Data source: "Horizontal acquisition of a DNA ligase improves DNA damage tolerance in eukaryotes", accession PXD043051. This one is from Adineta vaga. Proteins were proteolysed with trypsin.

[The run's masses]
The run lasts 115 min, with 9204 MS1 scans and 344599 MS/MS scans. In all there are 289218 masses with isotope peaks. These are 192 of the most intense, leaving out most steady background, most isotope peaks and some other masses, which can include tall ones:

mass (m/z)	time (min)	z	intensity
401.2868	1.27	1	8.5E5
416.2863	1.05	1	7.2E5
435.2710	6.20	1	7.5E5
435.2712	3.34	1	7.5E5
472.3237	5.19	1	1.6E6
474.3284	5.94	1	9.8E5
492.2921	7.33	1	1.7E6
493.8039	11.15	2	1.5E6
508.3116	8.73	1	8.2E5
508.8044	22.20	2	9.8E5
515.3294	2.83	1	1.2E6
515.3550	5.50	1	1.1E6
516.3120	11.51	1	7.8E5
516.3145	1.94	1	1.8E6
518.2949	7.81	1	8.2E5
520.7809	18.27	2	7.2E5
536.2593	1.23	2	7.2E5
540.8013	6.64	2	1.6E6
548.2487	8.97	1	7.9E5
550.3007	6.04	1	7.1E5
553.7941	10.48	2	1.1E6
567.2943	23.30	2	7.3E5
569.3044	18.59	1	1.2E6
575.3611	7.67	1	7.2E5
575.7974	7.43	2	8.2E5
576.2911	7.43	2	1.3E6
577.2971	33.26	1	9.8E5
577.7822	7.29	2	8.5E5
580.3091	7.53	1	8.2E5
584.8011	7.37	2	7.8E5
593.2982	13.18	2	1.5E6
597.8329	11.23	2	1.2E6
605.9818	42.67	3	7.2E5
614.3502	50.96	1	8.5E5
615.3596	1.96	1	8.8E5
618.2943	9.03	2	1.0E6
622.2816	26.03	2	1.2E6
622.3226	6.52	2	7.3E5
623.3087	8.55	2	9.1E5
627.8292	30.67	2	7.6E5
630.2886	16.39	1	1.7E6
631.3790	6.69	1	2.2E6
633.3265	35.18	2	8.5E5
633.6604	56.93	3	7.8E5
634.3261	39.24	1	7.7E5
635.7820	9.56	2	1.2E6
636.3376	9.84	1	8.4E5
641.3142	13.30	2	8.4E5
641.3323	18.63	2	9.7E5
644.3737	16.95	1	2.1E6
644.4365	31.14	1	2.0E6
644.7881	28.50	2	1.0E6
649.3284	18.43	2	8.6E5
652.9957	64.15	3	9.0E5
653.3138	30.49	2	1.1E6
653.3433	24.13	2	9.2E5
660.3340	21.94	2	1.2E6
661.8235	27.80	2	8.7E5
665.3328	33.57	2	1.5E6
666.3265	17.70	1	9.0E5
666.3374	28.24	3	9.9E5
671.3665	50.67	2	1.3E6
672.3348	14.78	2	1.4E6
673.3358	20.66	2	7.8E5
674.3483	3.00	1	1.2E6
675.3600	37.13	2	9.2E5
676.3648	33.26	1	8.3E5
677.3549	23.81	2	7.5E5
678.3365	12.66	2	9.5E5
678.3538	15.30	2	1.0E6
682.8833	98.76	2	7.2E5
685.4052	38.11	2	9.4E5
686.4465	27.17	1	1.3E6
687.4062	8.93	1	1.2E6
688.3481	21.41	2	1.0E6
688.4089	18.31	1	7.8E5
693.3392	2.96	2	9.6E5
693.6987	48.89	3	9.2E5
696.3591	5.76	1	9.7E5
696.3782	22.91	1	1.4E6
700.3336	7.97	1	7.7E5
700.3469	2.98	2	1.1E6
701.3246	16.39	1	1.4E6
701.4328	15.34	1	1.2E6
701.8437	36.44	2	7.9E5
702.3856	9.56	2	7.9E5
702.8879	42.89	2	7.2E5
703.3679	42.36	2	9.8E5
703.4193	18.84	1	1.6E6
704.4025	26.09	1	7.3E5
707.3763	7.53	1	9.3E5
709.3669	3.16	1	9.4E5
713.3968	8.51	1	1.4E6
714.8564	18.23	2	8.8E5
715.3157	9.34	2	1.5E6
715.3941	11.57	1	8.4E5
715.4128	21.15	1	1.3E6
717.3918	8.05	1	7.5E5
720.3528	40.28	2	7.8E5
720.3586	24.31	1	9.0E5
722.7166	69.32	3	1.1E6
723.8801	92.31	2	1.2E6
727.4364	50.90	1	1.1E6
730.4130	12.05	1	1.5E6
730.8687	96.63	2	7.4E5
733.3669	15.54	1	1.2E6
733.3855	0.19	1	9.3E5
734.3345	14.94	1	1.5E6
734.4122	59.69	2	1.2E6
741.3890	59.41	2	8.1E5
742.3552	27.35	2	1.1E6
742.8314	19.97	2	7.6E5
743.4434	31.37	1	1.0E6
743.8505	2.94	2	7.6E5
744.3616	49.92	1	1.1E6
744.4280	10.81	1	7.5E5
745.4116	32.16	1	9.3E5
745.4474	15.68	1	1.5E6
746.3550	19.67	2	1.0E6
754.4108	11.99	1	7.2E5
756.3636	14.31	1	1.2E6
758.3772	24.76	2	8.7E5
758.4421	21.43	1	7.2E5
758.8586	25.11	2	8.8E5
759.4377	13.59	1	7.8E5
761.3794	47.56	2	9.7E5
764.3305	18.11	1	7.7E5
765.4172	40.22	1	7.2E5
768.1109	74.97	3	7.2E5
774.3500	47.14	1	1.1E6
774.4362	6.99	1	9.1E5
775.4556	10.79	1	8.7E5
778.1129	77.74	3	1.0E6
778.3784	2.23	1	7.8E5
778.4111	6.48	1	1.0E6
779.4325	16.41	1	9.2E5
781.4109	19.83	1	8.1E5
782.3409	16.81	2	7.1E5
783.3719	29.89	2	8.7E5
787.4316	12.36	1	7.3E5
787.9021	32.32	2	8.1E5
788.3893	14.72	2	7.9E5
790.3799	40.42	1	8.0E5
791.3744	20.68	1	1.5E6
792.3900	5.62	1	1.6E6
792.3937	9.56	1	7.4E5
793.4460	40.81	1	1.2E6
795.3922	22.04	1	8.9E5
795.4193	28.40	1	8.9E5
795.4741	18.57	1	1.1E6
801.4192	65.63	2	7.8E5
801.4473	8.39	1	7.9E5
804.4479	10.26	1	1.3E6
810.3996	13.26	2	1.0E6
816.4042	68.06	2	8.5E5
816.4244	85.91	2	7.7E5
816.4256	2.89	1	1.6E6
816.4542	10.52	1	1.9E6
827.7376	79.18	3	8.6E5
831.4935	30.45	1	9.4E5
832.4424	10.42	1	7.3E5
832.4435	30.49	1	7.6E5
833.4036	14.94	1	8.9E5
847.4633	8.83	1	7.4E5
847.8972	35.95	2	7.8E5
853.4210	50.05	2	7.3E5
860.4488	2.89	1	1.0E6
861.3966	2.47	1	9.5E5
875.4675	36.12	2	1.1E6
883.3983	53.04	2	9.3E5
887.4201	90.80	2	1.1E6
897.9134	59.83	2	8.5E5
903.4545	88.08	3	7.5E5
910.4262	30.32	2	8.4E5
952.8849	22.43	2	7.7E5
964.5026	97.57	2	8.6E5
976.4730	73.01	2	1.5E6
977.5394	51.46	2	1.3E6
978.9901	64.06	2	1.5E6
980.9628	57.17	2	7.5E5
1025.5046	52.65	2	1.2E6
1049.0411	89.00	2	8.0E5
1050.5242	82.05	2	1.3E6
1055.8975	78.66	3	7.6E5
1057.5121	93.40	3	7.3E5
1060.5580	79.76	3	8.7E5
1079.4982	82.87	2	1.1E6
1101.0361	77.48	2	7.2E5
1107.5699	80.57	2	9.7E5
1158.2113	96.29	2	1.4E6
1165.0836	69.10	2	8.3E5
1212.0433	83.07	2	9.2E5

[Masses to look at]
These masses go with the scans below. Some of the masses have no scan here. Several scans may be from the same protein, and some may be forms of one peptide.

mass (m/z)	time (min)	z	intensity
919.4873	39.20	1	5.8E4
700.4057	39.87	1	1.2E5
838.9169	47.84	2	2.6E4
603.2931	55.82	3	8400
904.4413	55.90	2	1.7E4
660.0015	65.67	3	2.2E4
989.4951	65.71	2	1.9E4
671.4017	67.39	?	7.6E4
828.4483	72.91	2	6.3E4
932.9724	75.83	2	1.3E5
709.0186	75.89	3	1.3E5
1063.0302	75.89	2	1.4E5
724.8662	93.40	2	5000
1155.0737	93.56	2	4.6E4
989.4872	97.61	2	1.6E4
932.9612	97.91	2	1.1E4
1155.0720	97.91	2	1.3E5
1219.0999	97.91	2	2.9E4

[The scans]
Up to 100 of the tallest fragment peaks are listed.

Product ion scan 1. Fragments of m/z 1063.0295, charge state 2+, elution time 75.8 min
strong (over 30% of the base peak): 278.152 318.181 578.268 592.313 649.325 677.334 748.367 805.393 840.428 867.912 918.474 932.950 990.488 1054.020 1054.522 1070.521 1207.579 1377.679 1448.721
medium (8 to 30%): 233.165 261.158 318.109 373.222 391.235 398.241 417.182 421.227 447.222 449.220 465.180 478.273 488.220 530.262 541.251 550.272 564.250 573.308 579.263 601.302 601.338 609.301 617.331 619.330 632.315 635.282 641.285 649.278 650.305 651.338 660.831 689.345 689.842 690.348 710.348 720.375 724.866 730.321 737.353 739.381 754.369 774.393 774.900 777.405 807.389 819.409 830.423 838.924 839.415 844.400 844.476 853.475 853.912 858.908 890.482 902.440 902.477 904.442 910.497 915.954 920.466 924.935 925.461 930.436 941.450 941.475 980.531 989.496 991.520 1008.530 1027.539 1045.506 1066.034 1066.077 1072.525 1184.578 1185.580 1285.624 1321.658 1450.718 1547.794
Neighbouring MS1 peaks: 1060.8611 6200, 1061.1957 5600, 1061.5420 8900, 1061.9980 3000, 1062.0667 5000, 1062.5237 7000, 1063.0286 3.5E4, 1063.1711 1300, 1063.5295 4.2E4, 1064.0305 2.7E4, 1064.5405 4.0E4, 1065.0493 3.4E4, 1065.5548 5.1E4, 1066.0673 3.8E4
Possible sequences:
#1 FLGMEVAGIHETTFNSIMK 99%
Source protein: Actin (EDS130_LOCUS10977, A0A814A413, Adineta ricciae)
Interpreted peaks: a2 233.165; b2 261.158; y2 278.152; internal GME 318.109; b3 318.181; y3 391.235; internal GMEV 417.182; a4 421.227; b4 449.220; y4 478.273; a5 550.272; b5 578.268; y5 592.313; y11(2+) 660.831; b6 677.334; y12(2+) 689.345; y12(2+) isotope 689.842; a7 720.375; y13(2+) 724.866; y6 739.381; b7 748.367; y14(2+) 774.393; y14(2+) isotope 774.900; b8 805.393; y15(2+) 838.924; y7 840.428; b16-H2O(2+) 858.908; b16(2+) 867.912; a9 890.482; y16(2+) 904.442; b17-NH3(2+) 915.954; b9 918.474; y17(2+) 932.950; y8 941.475; y18(2+) 989.496; precursor-H2O(2+) 1054.020; precursor-NH3(2+) 1054.522; y9 1070.521; b11 1184.578; b11 isotope 1185.580; y10 1207.579; b12 1285.624; y12 1377.679; y13 1448.721; y14 1547.794

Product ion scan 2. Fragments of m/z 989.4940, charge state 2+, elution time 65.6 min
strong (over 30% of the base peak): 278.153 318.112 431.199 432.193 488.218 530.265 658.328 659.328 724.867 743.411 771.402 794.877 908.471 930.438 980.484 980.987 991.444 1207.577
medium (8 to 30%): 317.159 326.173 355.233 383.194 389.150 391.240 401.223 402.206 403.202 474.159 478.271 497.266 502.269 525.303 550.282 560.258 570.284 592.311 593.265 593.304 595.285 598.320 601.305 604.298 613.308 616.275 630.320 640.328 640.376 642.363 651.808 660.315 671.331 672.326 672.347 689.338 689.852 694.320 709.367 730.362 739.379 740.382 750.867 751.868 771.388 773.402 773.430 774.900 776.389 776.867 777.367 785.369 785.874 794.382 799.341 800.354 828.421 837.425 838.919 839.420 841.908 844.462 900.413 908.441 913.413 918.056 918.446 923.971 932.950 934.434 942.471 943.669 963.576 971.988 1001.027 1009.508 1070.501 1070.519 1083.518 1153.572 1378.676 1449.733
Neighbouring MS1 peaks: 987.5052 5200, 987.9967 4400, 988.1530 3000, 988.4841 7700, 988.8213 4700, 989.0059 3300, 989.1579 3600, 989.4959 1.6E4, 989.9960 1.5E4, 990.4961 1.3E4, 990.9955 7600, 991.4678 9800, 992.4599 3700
Compared with scan 1, the neutral mass is about 147.07 Da lighter. Shared peaks include that scan's y5, y6, y9, y10, y12(2+), y13(2+), y15(2+) and y17(2+). Moved by the same mass: scan 1's b5 to 431.199 (b4 here), b6 to 530.265 (b5 here), b7 to 601.305 (b6 here), b8 to 658.328 (b7 here), b9 to 771.402 (b8 here).
Possible sequences:
#1 LGMEVAGIHETTFNSIMK 99%
Source protein: Actin (EDS130_LOCUS10977, A0A814A413, Adineta ricciae)
Interpreted peaks: y2 278.153; internal GME 318.112; y3 391.240; a4 403.202; b4 431.199; y4 478.271; a5 502.269; b5 530.265; y5 592.311; y10-H2O(2+) 595.285; b6 601.305; y10(2+) 604.298; b7 658.328; y12(2+) 689.338; y13(2+) 724.867; y6 739.379; a8 743.411; b14(2+) 750.867; b8 771.402; b15-H2O(2+) 785.369; b15-NH3(2+) 785.874; b15(2+) 794.382; b15(2+) isotope 794.877; y15(2+) 838.919; y15(2+) isotope 839.420; b16-H2O(2+) 841.908; b9 908.471; y17(2+) 932.950; precursor-H2O(2+) 980.484; precursor-NH3(2+) 980.987; y9 1070.519; y10 1207.577

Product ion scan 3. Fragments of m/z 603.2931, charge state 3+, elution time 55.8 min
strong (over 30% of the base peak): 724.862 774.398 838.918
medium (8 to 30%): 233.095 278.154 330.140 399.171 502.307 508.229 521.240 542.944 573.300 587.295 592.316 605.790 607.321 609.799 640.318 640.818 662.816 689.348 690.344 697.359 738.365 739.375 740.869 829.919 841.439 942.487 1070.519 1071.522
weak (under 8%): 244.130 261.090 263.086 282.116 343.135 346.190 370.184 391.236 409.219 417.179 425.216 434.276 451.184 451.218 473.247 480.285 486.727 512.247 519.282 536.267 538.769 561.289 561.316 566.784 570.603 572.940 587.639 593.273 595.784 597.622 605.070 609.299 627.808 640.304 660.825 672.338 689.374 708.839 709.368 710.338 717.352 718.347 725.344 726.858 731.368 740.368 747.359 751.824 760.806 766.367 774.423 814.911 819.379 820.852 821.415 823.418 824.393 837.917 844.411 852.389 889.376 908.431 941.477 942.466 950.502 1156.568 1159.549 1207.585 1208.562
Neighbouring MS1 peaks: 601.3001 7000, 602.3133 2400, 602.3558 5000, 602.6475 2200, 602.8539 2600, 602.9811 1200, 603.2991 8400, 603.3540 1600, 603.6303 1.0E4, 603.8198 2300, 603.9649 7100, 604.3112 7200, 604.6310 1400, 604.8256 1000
Against scan 2, the neutral mass is about 170.12 Da lighter. Recurring here: that scan's y3, y5, y6, y9, y10, y12(2+), y13(2+) and y15(2+). Moved by the same mass: scan 2's b4 to 261.090 (b2 here), b9 to 738.365 (b7 here).
Possible sequences:
#1 MEVAGIHETTFNSIMK 99%
Source protein: Actin (EDS130_LOCUS10977, A0A814A413, Adineta ricciae)
Interpreted peaks: a2 233.095; b2 261.090; y2 278.154; y3 391.236; y5 592.316; y10-NH3(2+) 595.784; precursor-NH3(3+) 597.622; y11(2+) 660.825; y12(2+) 689.348; y13(2+) 724.862; b7 738.365; y6 739.375; y14(2+) 774.398; y15-H2O(2+) 829.919; y15(2+) 838.918; y8 941.477; y9 1070.519; y9 isotope 1071.522; y10 1207.585

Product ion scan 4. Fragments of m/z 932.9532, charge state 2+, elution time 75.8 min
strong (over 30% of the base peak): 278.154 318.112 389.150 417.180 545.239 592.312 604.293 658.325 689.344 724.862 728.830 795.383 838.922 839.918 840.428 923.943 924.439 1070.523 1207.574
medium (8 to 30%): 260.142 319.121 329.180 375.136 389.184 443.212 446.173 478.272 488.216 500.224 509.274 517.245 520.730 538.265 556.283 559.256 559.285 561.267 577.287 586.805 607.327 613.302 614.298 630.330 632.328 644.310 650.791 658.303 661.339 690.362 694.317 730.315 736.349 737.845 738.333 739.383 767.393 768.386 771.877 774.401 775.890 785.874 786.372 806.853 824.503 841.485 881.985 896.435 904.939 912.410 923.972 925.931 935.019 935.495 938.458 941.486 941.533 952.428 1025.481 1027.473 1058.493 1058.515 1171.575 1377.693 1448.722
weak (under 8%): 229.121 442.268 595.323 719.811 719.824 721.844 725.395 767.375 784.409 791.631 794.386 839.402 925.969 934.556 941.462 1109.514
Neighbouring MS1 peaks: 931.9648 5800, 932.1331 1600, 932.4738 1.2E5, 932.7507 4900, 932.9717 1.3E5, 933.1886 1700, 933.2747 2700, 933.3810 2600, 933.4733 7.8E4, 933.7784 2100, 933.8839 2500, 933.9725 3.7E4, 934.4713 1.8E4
Relative to scan 3, the neutral mass is about 57.03 Da heavier. Recurring here: scan 3's y6, y8, y9, y10, y12(2+), y13(2+), y14(2+) and y15(2+). Shifted by that mass: that scan's b7 to 795.383 (b8 here).
Possible sequences:
#1 GMEVAGIHETTFNSIMK 99%
Source protein: Actin (EDS130_LOCUS10977, A0A814A413, Adineta ricciae)
Interpreted peaks: internal EV 229.121; y2-H2O 260.142; y2 278.154; b3 318.112; b8-H2O(2+) 389.184; b4 417.180; y4 478.272; b5 488.216; a6 517.245; b6 545.239; y5 592.312; y10(2+) 604.293; a7 630.330; b7 658.325; y12(2+) 689.344; b13(2+) 694.317; y13(2+) 724.862; b14-H2O(2+) 728.830; b14(2+) 737.845; y6 739.383; a8 767.393; y14(2+) 774.401; b15-NH3(2+) 785.874; b15-NH3(2+) isotope 786.372; b15(2+) 794.386; b8 795.383; y15(2+) 838.922; y7 840.428; a9 896.435; precursor-H2O(2+) 923.943; b9 924.439; y8 941.486; b10 1025.481; y9 1070.523; y10 1207.574; y12 1377.693; y13 1448.722

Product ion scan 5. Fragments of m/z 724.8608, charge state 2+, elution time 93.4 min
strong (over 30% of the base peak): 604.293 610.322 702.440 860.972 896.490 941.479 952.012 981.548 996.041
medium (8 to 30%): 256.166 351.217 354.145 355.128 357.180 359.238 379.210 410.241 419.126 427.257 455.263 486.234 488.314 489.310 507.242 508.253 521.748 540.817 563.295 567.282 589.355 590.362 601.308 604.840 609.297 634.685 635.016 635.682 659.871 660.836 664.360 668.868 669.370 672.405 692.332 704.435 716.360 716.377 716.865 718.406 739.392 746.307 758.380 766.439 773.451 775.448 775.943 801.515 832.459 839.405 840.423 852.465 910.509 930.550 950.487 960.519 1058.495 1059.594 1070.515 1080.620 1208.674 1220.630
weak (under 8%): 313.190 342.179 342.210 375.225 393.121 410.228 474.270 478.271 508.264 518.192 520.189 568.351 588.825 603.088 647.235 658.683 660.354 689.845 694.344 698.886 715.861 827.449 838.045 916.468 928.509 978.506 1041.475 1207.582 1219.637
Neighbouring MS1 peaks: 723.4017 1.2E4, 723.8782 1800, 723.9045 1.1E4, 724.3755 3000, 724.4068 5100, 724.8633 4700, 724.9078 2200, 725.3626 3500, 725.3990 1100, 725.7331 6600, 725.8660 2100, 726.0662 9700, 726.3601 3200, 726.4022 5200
Relative to scan 3, this peptide measures about 359.15 Da lighter. Recurring here: that scan's y8, y9, y10 and y11(2+). Moved by the same mass: that scan's b7 to 379.210 (b4 here).
Possible sequences:
#1 AGIHETTFNSIMK 99%
Source protein: Actin (EDS130_LOCUS10977, A0A814A413, Adineta ricciae)
Interpreted peaks: a4 351.217; b4 379.210; y4 478.271; b9(2+) 486.234; b5 508.253; y10(2+) 604.293; b6 609.297; y11(2+) 660.836; b7-H2O 692.332; precursor-H2O(2+) 715.861; precursor-H2O(2+) isotope 716.360; precursor-H2O(2+) 2nd isotope 716.865; b8-H2O 839.405; y7 840.423; y8 941.479; b10-NH3 1041.475; b10 1058.495; y9 1070.515; y10 1207.582

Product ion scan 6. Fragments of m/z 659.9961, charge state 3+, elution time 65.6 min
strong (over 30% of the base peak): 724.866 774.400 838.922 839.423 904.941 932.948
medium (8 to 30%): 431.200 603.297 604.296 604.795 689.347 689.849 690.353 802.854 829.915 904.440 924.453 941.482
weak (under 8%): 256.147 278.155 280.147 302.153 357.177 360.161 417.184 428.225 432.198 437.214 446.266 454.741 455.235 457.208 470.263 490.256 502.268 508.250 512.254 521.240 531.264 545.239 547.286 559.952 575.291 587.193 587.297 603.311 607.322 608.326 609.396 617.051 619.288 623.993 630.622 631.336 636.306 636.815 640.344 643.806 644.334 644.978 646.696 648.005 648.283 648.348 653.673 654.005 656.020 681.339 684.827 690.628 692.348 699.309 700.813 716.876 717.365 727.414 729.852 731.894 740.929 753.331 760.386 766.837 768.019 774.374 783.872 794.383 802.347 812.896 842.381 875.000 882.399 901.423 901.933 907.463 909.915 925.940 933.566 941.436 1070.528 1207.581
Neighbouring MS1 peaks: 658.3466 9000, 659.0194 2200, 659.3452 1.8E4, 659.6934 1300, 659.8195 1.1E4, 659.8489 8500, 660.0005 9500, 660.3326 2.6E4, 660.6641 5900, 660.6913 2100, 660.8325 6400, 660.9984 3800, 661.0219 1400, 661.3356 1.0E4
The same neutral mass as scan 2, at another charge and at about the same time. The peaks in common include scan 2's y2, y9, y10, y10(2+), y12(2+), y13(2+), y15(2+) and y17(2+).
Possible sequences:
#1 LGMEVAGIHETTFNSIMK 99%
Source protein: Actin (EDS130_LOCUS10977, A0A814A413, Adineta ricciae)
Interpreted peaks: y2 278.155; b3 302.153; internal EVAG 357.177; internal MEV 360.161; internal GMEV 417.184; b4 431.200; internal GIHE 437.214; b9(2+) 454.741; b5-H2O 512.254; y5-NH3 575.291; y16(3+) 603.297; y10(2+) 604.296; y10(2+) isotope 604.795; precursor-H2O(3+) 654.005; b13-H2O(2+) 684.827; y12(2+) 689.347; y12(2+) isotope 689.849; y12(2+) 2nd isotope 690.353; y13(2+) 724.866; y14(2+) 774.400; b15(2+) 794.383; y15-H2O(2+) 829.915; y15(2+) 838.922; y15(2+) isotope 839.423; y16(2+) 904.440; y16(2+) isotope 904.941; y8-NH3 924.453; y17(2+) 932.948; y8 941.482; y9 1070.528; y10 1207.581

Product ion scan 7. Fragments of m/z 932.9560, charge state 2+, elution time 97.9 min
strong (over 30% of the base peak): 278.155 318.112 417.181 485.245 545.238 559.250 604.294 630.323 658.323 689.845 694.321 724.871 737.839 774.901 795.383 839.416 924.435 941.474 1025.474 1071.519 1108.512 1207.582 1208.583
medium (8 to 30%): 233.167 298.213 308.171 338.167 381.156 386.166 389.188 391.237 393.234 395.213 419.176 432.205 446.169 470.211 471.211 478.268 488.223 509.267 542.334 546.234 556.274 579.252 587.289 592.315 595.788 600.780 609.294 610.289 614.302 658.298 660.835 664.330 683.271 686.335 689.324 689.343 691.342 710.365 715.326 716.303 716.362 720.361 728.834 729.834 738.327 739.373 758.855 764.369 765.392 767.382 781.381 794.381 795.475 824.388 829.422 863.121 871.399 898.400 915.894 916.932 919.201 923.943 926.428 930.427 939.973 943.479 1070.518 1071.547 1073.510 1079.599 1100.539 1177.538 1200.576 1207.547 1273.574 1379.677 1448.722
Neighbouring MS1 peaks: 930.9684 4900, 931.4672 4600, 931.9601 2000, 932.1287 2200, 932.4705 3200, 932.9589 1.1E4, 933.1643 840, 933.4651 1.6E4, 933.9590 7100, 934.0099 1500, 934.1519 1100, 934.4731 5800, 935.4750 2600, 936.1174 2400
The same precursor as scan 4, but 22 min later. The peaks in common include that scan's y6, y8, y9, y10, y10(2+), y12(2+), y13 and y13(2+).
Possible sequences:
#1 GMEVAGIHETTFNSIMK 99%
Source protein: Actin (EDS130_LOCUS10977, A0A814A413, Adineta ricciae)
Interpreted peaks: y2 278.155; internal GIH 308.171; b3 318.112; b8-H2O(2+) 389.188; y3 391.237; b4 417.181; b5-H2O 470.211; y4 478.268; b5 488.223; b6 545.238; y5 592.315; y10-NH3(2+) 595.788; y10(2+) 604.294; b7 658.323; y11(2+) 660.835; y12(2+) 689.343; b13(2+) 694.321; y13-NH3(2+) 716.362; y13(2+) 724.871; b14-H2O(2+) 728.834; b14(2+) 737.839; y6 739.373; y14-H2O(2+) 765.392; b15(2+) 794.381; b8 795.383; precursor-H2O(2+) 923.943; b9 924.435; y8 941.474; b10 1025.474; y9 1070.518; b11-H2O 1108.512; y10 1207.582; y10 isotope 1208.583; b12 1273.574; y13 1448.722

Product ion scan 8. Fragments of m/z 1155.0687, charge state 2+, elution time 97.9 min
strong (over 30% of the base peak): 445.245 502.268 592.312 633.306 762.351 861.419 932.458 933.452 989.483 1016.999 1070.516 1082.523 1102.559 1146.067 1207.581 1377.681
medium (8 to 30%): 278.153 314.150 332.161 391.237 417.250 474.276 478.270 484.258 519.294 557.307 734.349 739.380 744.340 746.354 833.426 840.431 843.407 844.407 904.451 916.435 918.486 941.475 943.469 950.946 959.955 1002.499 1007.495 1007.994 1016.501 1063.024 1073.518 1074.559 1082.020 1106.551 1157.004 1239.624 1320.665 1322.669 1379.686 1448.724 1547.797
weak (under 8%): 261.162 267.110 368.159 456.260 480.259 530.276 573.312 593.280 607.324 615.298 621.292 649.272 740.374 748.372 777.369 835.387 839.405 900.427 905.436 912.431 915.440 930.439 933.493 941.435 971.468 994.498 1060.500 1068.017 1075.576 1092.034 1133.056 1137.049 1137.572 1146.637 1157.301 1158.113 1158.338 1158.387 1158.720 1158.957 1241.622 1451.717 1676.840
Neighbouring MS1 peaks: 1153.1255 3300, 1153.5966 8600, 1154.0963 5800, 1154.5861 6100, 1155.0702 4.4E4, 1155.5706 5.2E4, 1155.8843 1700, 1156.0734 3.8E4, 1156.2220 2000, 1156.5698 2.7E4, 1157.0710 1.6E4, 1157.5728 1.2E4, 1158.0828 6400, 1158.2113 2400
Against scan 1, this peptide measures about 184.08 Da heavier. The peaks in common include scan 1's y7, y8, y9, y10, y12, y13, y14 and y16(2+). Shifted by that mass: that scan's b2 to 445.245 (b4 here), b3 to 502.268 (b5 here), b4 to 633.306 (b6 here), b5 to 762.351 (b7 here), b6 to 861.419 (b8 here).
Possible sequences:
#1 PSFLGMEVAGIHETTFNSIMK 99%
Source protein: Actin (EDS130_LOCUS10977, A0A814A413, Adineta ricciae)
Interpreted peaks: internal FL 261.162; internal HE 267.110; y2 278.153; b3-H2O 314.150; b3 332.161; internal HET 368.159; y3 391.237; a4 417.250; b4 445.245; a5 474.276; y4 478.270; b5-H2O 484.258; b5 502.268; y5 592.312; b6-H2O 615.298; b6 633.306; y6 739.380; b7-H2O 744.340; b7 762.351; a8 833.426; y7 840.431; b8-H2O 843.407; b8 861.419; y16(2+) 904.451; b17(2+) 916.435; b9 932.458; y8 941.475; b18-H2O(2+) 950.946; b18(2+) 959.955; b10-H2O 971.468; b10 989.483; b19-H2O(2+) 1007.495; b19-NH3(2+) 1007.994; b19(2+) 1016.501; b19(2+) isotope 1016.999; y19(2+) 1063.024; y9 1070.516; b20-NH3(2+) 1073.518; b20(2+) 1082.020; b20(2+) isotope 1082.523; b11 1102.559; y20(2+) 1106.551; precursor-H2O(2+) 1146.067; y10 1207.581; b12 1239.624; y11 1320.665; y12 1377.681; y13 1448.724; b14-H2O 1451.717; y14 1547.797; y15 1676.840

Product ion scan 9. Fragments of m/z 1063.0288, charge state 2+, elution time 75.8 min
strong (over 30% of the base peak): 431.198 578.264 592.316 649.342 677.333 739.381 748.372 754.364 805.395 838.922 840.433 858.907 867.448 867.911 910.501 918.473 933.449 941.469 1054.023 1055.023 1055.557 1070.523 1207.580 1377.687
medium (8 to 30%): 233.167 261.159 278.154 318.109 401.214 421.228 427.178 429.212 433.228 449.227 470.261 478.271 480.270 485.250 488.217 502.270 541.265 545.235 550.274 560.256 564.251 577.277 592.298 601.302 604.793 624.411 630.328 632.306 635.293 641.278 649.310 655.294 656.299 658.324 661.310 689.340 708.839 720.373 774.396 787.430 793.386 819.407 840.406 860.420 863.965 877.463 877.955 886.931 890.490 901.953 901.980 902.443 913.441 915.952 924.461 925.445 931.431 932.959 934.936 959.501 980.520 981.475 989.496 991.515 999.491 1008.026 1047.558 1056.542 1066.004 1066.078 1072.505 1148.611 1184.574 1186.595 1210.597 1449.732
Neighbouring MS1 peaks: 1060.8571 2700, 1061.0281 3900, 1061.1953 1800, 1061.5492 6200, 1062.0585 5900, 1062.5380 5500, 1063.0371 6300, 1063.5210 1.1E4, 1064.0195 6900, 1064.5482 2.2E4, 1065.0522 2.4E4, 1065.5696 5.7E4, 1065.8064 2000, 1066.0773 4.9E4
Same precursor as scan 1 and at about the same time. Shared peaks include that scan's y9, y10, y12, y12(2+), y14(2+), y15(2+), y17(2+) and y18(2+).
Possible sequences:
#1 FLGMEVAGIHETTFNSIMK 99%
Source protein: Actin (EDS130_LOCUS10977, A0A814A413, Adineta ricciae)
Interpreted peaks: a2 233.167; b2 261.159; y2 278.154; a4 421.228; internal LGME 431.198; b4 449.227; y4 478.271; a5 550.274; b5-H2O 560.256; b5 578.264; y5 592.316; a6 649.342; b6 677.333; y12(2+) 689.340; a7 720.373; y6 739.381; b7 748.372; y14(2+) 774.396; b8 805.395; y15(2+) 838.922; y7 840.433; b16-H2O(2+) 858.907; b16(2+) 867.911; b17-NH3(2+) 915.952; b9 918.473; b17(2+) 924.461; y17(2+) 932.959; y8 941.469; b18-NH3(2+) 981.475; y18(2+) 989.496; precursor-H2O(2+) 1054.023; y9 1070.523; b11 1184.574; y10 1207.580; y12 1377.687

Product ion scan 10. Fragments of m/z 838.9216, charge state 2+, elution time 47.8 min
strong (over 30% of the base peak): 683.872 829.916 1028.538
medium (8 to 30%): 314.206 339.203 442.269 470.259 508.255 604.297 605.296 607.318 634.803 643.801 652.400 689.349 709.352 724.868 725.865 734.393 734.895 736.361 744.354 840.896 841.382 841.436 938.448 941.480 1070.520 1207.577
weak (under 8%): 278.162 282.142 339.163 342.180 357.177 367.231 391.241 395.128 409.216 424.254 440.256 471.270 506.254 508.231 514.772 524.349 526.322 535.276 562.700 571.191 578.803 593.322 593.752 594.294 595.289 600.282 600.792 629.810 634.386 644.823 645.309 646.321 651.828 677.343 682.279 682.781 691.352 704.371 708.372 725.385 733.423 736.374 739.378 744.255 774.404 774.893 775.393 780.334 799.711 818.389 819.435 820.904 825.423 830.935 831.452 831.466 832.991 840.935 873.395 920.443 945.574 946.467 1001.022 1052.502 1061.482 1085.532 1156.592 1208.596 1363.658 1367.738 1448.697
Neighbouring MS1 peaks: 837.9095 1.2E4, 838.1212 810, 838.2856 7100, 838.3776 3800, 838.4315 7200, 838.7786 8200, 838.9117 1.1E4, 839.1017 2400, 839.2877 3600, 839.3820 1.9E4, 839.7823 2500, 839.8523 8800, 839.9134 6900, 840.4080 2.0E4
Against scan 3, the neutral mass is about 131.03 Da lighter. Shared peaks include that scan's y3, y6, y8, y9, y10, y12(2+), y13(2+) and y14(2+).
Possible sequences:
#1 EVAGIHETTFNSIMK 99%
Source protein: Actin (EDS130_LOCUS10977, A0A814A413, Adineta ricciae)
Interpreted peaks: b3-H2O 282.142; b4-H2O 339.163; b4 357.177; y3 391.241; a5 442.269; b5 470.259; y10-H2O(2+) 595.289; b11(2+) 600.282; y10(2+) 604.297; b6 607.318; b12-H2O(2+) 634.803; b12(2+) 643.801; y11-H2O(2+) 651.828; y12(2+) 689.349; b13-H2O(2+) 691.352; a7 708.372; y13(2+) 724.868; b7 736.361; y6 739.378; y14(2+) 774.404; precursor-H2O(2+) 829.916; b9-H2O 920.443; b9 938.448; y8 941.480; y9-H2O 1052.502; y9 1070.520; b10 1085.532; y10 1207.577; y13 1448.697

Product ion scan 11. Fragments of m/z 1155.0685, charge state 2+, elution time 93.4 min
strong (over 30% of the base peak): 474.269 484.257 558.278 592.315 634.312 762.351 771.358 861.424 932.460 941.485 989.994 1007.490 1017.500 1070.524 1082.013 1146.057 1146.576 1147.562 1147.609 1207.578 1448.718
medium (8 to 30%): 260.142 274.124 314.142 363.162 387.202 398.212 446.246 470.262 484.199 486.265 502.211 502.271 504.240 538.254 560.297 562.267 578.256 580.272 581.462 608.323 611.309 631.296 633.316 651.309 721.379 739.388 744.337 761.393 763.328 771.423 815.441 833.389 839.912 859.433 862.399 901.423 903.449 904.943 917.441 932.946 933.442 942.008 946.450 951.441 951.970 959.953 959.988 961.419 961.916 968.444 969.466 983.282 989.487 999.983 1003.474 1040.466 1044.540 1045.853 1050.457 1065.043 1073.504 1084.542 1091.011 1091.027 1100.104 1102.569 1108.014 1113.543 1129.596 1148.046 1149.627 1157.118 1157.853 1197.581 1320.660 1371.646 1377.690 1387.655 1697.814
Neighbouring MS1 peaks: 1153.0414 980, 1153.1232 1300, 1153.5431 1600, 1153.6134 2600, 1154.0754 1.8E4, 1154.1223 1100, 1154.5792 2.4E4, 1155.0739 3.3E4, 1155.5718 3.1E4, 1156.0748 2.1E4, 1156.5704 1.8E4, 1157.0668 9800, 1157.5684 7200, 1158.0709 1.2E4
The same precursor as scan 8, but 4 min earlier. Shared peaks include scan 8's y5, y6, y8, y9, y10, y11, y12 and y13.
Possible sequences:
#1 PSFLGMEVAGIHETTFNSIMK 99%
Source protein: Actin (EDS130_LOCUS10977, A0A814A413, Adineta ricciae)
Interpreted peaks: y2-H2O 260.142; b5-H2O 484.257; b5 502.271; y5 592.315; b12-H2O(2+) 611.309; b6 633.316; y6-H2O 721.379; y6 739.388; b7-H2O 744.337; b7 762.351; b16(2+) 859.433; b8 861.424; b9 932.460; y17(2+) 932.946; y17(2+) isotope 933.442; y8 941.485; b18-NH3(2+) 951.441; b18(2+) 959.953; b10 989.487; b19-H2O(2+) 1007.490; y9 1070.524; b20-NH3(2+) 1073.504; b20(2+) 1082.013; b11-H2O 1084.542; b11 1102.569; precursor-H2O(2+) 1146.057; precursor-NH3(2+) 1146.576; y10 1207.578; y11 1320.660; y12 1377.690; y13 1448.718

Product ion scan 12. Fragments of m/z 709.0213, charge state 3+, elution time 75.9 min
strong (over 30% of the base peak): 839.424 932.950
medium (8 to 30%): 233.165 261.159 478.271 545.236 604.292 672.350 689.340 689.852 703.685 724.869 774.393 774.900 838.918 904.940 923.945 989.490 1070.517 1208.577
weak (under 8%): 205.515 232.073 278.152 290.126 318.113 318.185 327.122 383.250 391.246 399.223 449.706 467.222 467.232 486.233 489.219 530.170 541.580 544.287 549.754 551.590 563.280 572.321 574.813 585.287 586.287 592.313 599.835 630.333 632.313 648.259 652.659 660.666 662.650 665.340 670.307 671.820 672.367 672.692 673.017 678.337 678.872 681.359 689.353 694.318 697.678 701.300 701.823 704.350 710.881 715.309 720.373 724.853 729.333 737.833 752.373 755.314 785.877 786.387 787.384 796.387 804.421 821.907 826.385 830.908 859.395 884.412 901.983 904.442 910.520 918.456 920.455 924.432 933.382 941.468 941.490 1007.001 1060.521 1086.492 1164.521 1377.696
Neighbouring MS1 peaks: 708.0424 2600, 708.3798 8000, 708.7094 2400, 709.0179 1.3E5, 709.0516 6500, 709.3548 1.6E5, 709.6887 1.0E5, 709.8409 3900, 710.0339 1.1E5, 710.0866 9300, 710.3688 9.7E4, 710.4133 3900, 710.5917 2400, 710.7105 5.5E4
The same neutral mass as scan 9, at another charge and at about the same time. Shared peaks include scan 9's y8, y9, y12, y12(2+), y14(2+), y15(2+), y17(2+) and y18(2+).
Possible sequences:
#1 FLGMEVAGIHETTFNSIMK 99%
Source protein: Actin (EDS130_LOCUS10977, A0A814A413, Adineta ricciae)
Interpreted peaks: a2 233.165; b2 261.159; y2 278.152; internal GME 318.113; b3 318.185; y4 478.271; y5 592.313; y10(2+) 604.292; y12(2+) 689.340; y13(2+) 724.869; y14(2+) 774.393; b8-H2O 787.384; y15(2+) 838.918; y15(2+) isotope 839.424; b16-NH3(2+) 859.395; y16(2+) 904.442; y16(2+) isotope 904.940; y17-H2O(2+) 923.945; y8-NH3 924.432; y17(2+) 932.950; y8 941.468; y18(2+) 989.490; y9 1070.517; y12 1377.696

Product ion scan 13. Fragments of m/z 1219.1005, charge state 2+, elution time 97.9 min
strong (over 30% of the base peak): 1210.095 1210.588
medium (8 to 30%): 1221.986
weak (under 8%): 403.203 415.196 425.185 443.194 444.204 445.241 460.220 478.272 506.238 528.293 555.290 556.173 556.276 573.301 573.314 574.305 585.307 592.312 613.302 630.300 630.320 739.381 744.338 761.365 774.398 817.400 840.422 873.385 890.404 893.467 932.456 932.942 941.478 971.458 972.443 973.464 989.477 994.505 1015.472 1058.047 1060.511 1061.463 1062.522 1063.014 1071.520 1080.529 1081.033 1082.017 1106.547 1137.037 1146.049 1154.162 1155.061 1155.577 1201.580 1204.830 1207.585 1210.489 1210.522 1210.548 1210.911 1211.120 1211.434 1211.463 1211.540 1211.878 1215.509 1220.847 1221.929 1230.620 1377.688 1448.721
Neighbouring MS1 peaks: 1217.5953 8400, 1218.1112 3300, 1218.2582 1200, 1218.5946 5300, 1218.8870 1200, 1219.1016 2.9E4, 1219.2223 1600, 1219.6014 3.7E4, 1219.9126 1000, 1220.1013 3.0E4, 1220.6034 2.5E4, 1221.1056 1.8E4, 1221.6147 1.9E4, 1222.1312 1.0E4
Compared with scan 8, this peptide measures about 128.06 Da heavier. The peaks in common include that scan's y6, y7, y8, y10, y12, y13, y19(2+) and y20(2+). Shifted by that mass: that scan's b3 to 460.220 (b4 here), b4 to 573.301 (b5 here), b5 to 630.320 (b6 here), b6 to 761.365 (b7 here), b7 to 890.404 (b8 here).
Possible sequences:
#1 QPSFLGMEVAGIHETTFNSIMK 99%
Source protein: Actin (EDS130_LOCUS10977, A0A814A413, Adineta ricciae)
Interpreted peaks: b4-NH3 443.194; b4 460.220; y4 478.272; b5-H2O 555.290; b5-NH3 556.276; b5 573.301; y5-H2O 574.305; y5 592.312; b6-NH3 613.302; b6 630.320; y6 739.381; b7-NH3 744.338; b7 761.365; y14(2+) 774.398; y7 840.422; b8-NH3 873.385; b8 890.404; y17(2+) 932.942; y8 941.478; b9-H2O 971.458; b9-NH3 972.443; b9 989.477; b19-NH3(2+) 1015.472; b10 1060.511; y19(2+) 1063.014; b20-H2O(2+) 1071.520; b20(2+) 1080.529; b20(2+) isotope 1081.033; y20(2+) 1106.547; b21-H2O(2+) 1137.037; b21(2+) 1146.049; y21(2+) 1155.061; y10 1207.585; precursor-H2O(2+) 1210.095; precursor-NH3(2+) 1210.588; b12 1230.620; y12 1377.688; y13 1448.721

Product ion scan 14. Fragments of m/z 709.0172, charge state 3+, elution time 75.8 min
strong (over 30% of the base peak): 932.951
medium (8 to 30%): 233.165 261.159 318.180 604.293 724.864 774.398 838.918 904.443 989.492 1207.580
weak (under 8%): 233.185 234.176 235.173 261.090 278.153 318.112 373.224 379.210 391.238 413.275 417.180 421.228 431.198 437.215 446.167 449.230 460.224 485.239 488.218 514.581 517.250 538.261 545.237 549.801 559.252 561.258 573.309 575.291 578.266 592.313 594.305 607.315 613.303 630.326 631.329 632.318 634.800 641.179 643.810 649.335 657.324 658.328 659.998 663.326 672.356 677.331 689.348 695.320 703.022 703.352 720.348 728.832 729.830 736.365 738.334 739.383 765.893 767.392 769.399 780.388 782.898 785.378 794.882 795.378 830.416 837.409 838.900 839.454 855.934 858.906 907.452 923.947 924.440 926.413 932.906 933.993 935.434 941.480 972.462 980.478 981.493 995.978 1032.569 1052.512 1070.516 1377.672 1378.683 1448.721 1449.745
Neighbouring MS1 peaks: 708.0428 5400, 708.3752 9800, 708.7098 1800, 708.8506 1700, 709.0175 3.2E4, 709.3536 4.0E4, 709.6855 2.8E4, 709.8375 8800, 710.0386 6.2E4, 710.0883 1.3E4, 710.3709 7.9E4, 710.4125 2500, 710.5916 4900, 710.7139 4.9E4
The same precursor as scan 12 and at about the same time. The peaks in common include scan 12's y12, y12(2+), y13(2+), y14(2+), y15(2+), y16(2+), y17(2+) and y18(2+).
Possible sequences:
#1 FLGMEVAGIHETTFNSIMK 99%
Source protein: Actin (EDS130_LOCUS10977, A0A814A413, Adineta ricciae)
Interpreted peaks: a2 233.165; internal ME 261.090; b2 261.159; y2 278.153; internal GME 318.112; b3 318.180; y3-H2O 373.224; internal AGIH 379.210; y3 391.238; internal GMEV 417.180; internal LGME 431.198; internal GIHE 437.215; y5-NH3 575.291; b5 578.266; y5 592.313; y10(2+) 604.293; a6 649.335; y18(3+) 659.998; b6 677.331; y12(2+) 689.348; precursor-H2O(3+) 703.022; precursor-NH3(3+) 703.352; y13(2+) 724.864; y6 739.383; y14-NH3(2+) 765.893; y14(2+) 774.398; y15-NH3(2+) 830.416; y15(2+) 838.918; b16-H2O(2+) 858.906; y16(2+) 904.443; y17-H2O(2+) 923.947; y17(2+) 932.951; y8 941.480; y18-H2O(2+) 980.478; y18(2+) 989.492; y9-H2O 1052.512; y9 1070.516; y10 1207.580; y12 1377.672; y12 isotope 1378.683; y13 1448.721

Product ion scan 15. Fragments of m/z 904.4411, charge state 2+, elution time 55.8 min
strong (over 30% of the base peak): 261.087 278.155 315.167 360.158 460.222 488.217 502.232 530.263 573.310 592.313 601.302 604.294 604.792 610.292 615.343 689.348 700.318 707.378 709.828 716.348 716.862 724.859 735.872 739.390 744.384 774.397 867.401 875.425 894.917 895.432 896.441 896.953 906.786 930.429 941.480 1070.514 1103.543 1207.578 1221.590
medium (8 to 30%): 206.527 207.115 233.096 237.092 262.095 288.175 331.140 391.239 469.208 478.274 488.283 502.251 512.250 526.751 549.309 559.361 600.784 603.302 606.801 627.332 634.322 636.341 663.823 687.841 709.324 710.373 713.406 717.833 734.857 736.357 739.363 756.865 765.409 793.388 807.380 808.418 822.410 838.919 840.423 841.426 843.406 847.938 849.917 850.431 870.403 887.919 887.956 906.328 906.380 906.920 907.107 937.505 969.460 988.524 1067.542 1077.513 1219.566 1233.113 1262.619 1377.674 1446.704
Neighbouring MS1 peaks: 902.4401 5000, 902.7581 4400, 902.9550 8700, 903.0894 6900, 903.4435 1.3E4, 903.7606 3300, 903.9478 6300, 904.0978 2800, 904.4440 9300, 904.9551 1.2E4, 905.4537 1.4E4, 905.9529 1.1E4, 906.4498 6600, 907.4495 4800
The same neutral mass as scan 3, in a different charge state and at about the same time. Recurring here: that scan's y6, y8, y9, y10, y12(2+), y13(2+), y14(2+) and y15(2+).
Possible sequences:
#1 MEVAGIHETTFNSIMK 99%
Source protein: Actin (EDS130_LOCUS10977, A0A814A413, Adineta ricciae)
Interpreted peaks: a2 233.096; b2 261.087; y2 278.155; internal NSI 315.167; b3 360.158; y3 391.239; a5 460.222; y4 478.274; b5 488.217; y9-H2O(2+) 526.751; a6 573.310; y5 592.313; b6 601.302; y10(2+) 604.294; y10(2+) isotope 604.792; y12(2+) 689.348; b13-H2O(2+) 700.318; b13(2+) 709.324; y13-NH3(2+) 716.348; y13(2+) 724.859; y6 739.390; b14-H2O(2+) 756.865; y14(2+) 774.397; y7-H2O 822.410; y15(2+) 838.919; y7 840.423; b8 867.401; precursor-H2O(2+) 895.432; y8 941.480; y9 1070.514; y10 1207.578; y12 1377.674

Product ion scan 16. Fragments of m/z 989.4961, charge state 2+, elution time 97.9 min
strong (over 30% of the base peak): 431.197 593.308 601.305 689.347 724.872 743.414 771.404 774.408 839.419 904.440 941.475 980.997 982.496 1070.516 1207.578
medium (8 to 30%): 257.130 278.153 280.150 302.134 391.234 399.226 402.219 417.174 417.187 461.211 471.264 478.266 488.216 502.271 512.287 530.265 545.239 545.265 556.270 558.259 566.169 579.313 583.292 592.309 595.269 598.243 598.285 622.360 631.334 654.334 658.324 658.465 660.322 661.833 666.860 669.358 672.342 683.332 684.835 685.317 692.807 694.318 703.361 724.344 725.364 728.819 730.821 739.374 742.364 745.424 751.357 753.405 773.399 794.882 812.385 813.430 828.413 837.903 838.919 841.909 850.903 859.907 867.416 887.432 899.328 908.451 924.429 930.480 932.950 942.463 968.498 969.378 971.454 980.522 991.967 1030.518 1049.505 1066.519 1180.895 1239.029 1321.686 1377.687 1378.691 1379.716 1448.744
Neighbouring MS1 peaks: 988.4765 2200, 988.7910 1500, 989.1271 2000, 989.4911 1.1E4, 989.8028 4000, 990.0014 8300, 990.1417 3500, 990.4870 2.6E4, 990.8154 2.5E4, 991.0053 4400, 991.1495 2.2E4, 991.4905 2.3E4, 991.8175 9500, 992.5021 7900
Same precursor as scan 2, but 32 min later. Recurring here: that scan's y5, y6, y9, y10, y12(2+), y13(2+), y15(2+) and y17(2+).
Possible sequences:
#1 LGMEVAGIHETTFNSIMK 99%
Source protein: Actin (EDS130_LOCUS10977, A0A814A413, Adineta ricciae)
Interpreted peaks: y2 278.153; y3 391.234; b4 431.197; y4 478.266; a5 502.271; b5 530.265; b6-H2O 583.292; y5 592.309; b6 601.305; b7 658.324; b13-H2O(2+) 684.835; y12(2+) 689.347; y13(2+) 724.872; y6 739.374; a8 743.414; b8-H2O 753.405; b8 771.404; y14(2+) 774.408; y15(2+) 838.919; y15(2+) isotope 839.419; b16-H2O(2+) 841.909; y16(2+) 904.440; b9 908.451; y17-NH3(2+) 924.429; y17(2+) 932.950; y8 941.475; precursor-NH3(2+) 980.997; y9 1070.516; y10 1207.578; y12 1377.687; y12 isotope 1378.691; y13 1448.744

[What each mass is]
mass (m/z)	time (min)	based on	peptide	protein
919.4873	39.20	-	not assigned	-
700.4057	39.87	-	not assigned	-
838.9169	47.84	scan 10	EVAGIHETTFNSIMK	Actin (A0A814A413)
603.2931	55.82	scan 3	MEVAGIHETTFNSIMK	Actin (A0A814A413)
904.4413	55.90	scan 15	MEVAGIHETTFNSIMK	Actin (A0A814A413)
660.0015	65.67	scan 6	LGMEVAGIHETTFNSIMK	Actin (A0A814A413)
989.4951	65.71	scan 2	LGMEVAGIHETTFNSIMK	Actin (A0A814A413)
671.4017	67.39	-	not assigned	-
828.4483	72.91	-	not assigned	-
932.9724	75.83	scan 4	GMEVAGIHETTFNSIMK	Actin (A0A814A413)
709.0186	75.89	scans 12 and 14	FLGMEVAGIHETTFNSIMK	Actin (A0A814A413)
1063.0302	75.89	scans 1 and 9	FLGMEVAGIHETTFNSIMK	Actin (A0A814A413)
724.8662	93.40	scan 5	AGIHETTFNSIMK	Actin (A0A814A413)
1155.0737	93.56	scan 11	PSFLGMEVAGIHETTFNSIMK	Actin (A0A814A413)
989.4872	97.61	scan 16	LGMEVAGIHETTFNSIMK	Actin (A0A814A413)
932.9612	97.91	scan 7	GMEVAGIHETTFNSIMK	Actin (A0A814A413)
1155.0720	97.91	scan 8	PSFLGMEVAGIHETTFNSIMK	Actin (A0A814A413)
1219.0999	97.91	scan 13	QPSFLGMEVAGIHETTFNSIMK	Actin (A0A814A413)

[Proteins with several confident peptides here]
- Scans 1, 2, 3, 4, 5, 6, 7, 8, 9, 10, 11, 12, 13, 14, 15 and 16: 8 peptides of Actin (EDS130_LOCUS10977, A0A814A413, Adineta ricciae). These scans cover residues 264-285 of its 376 residues.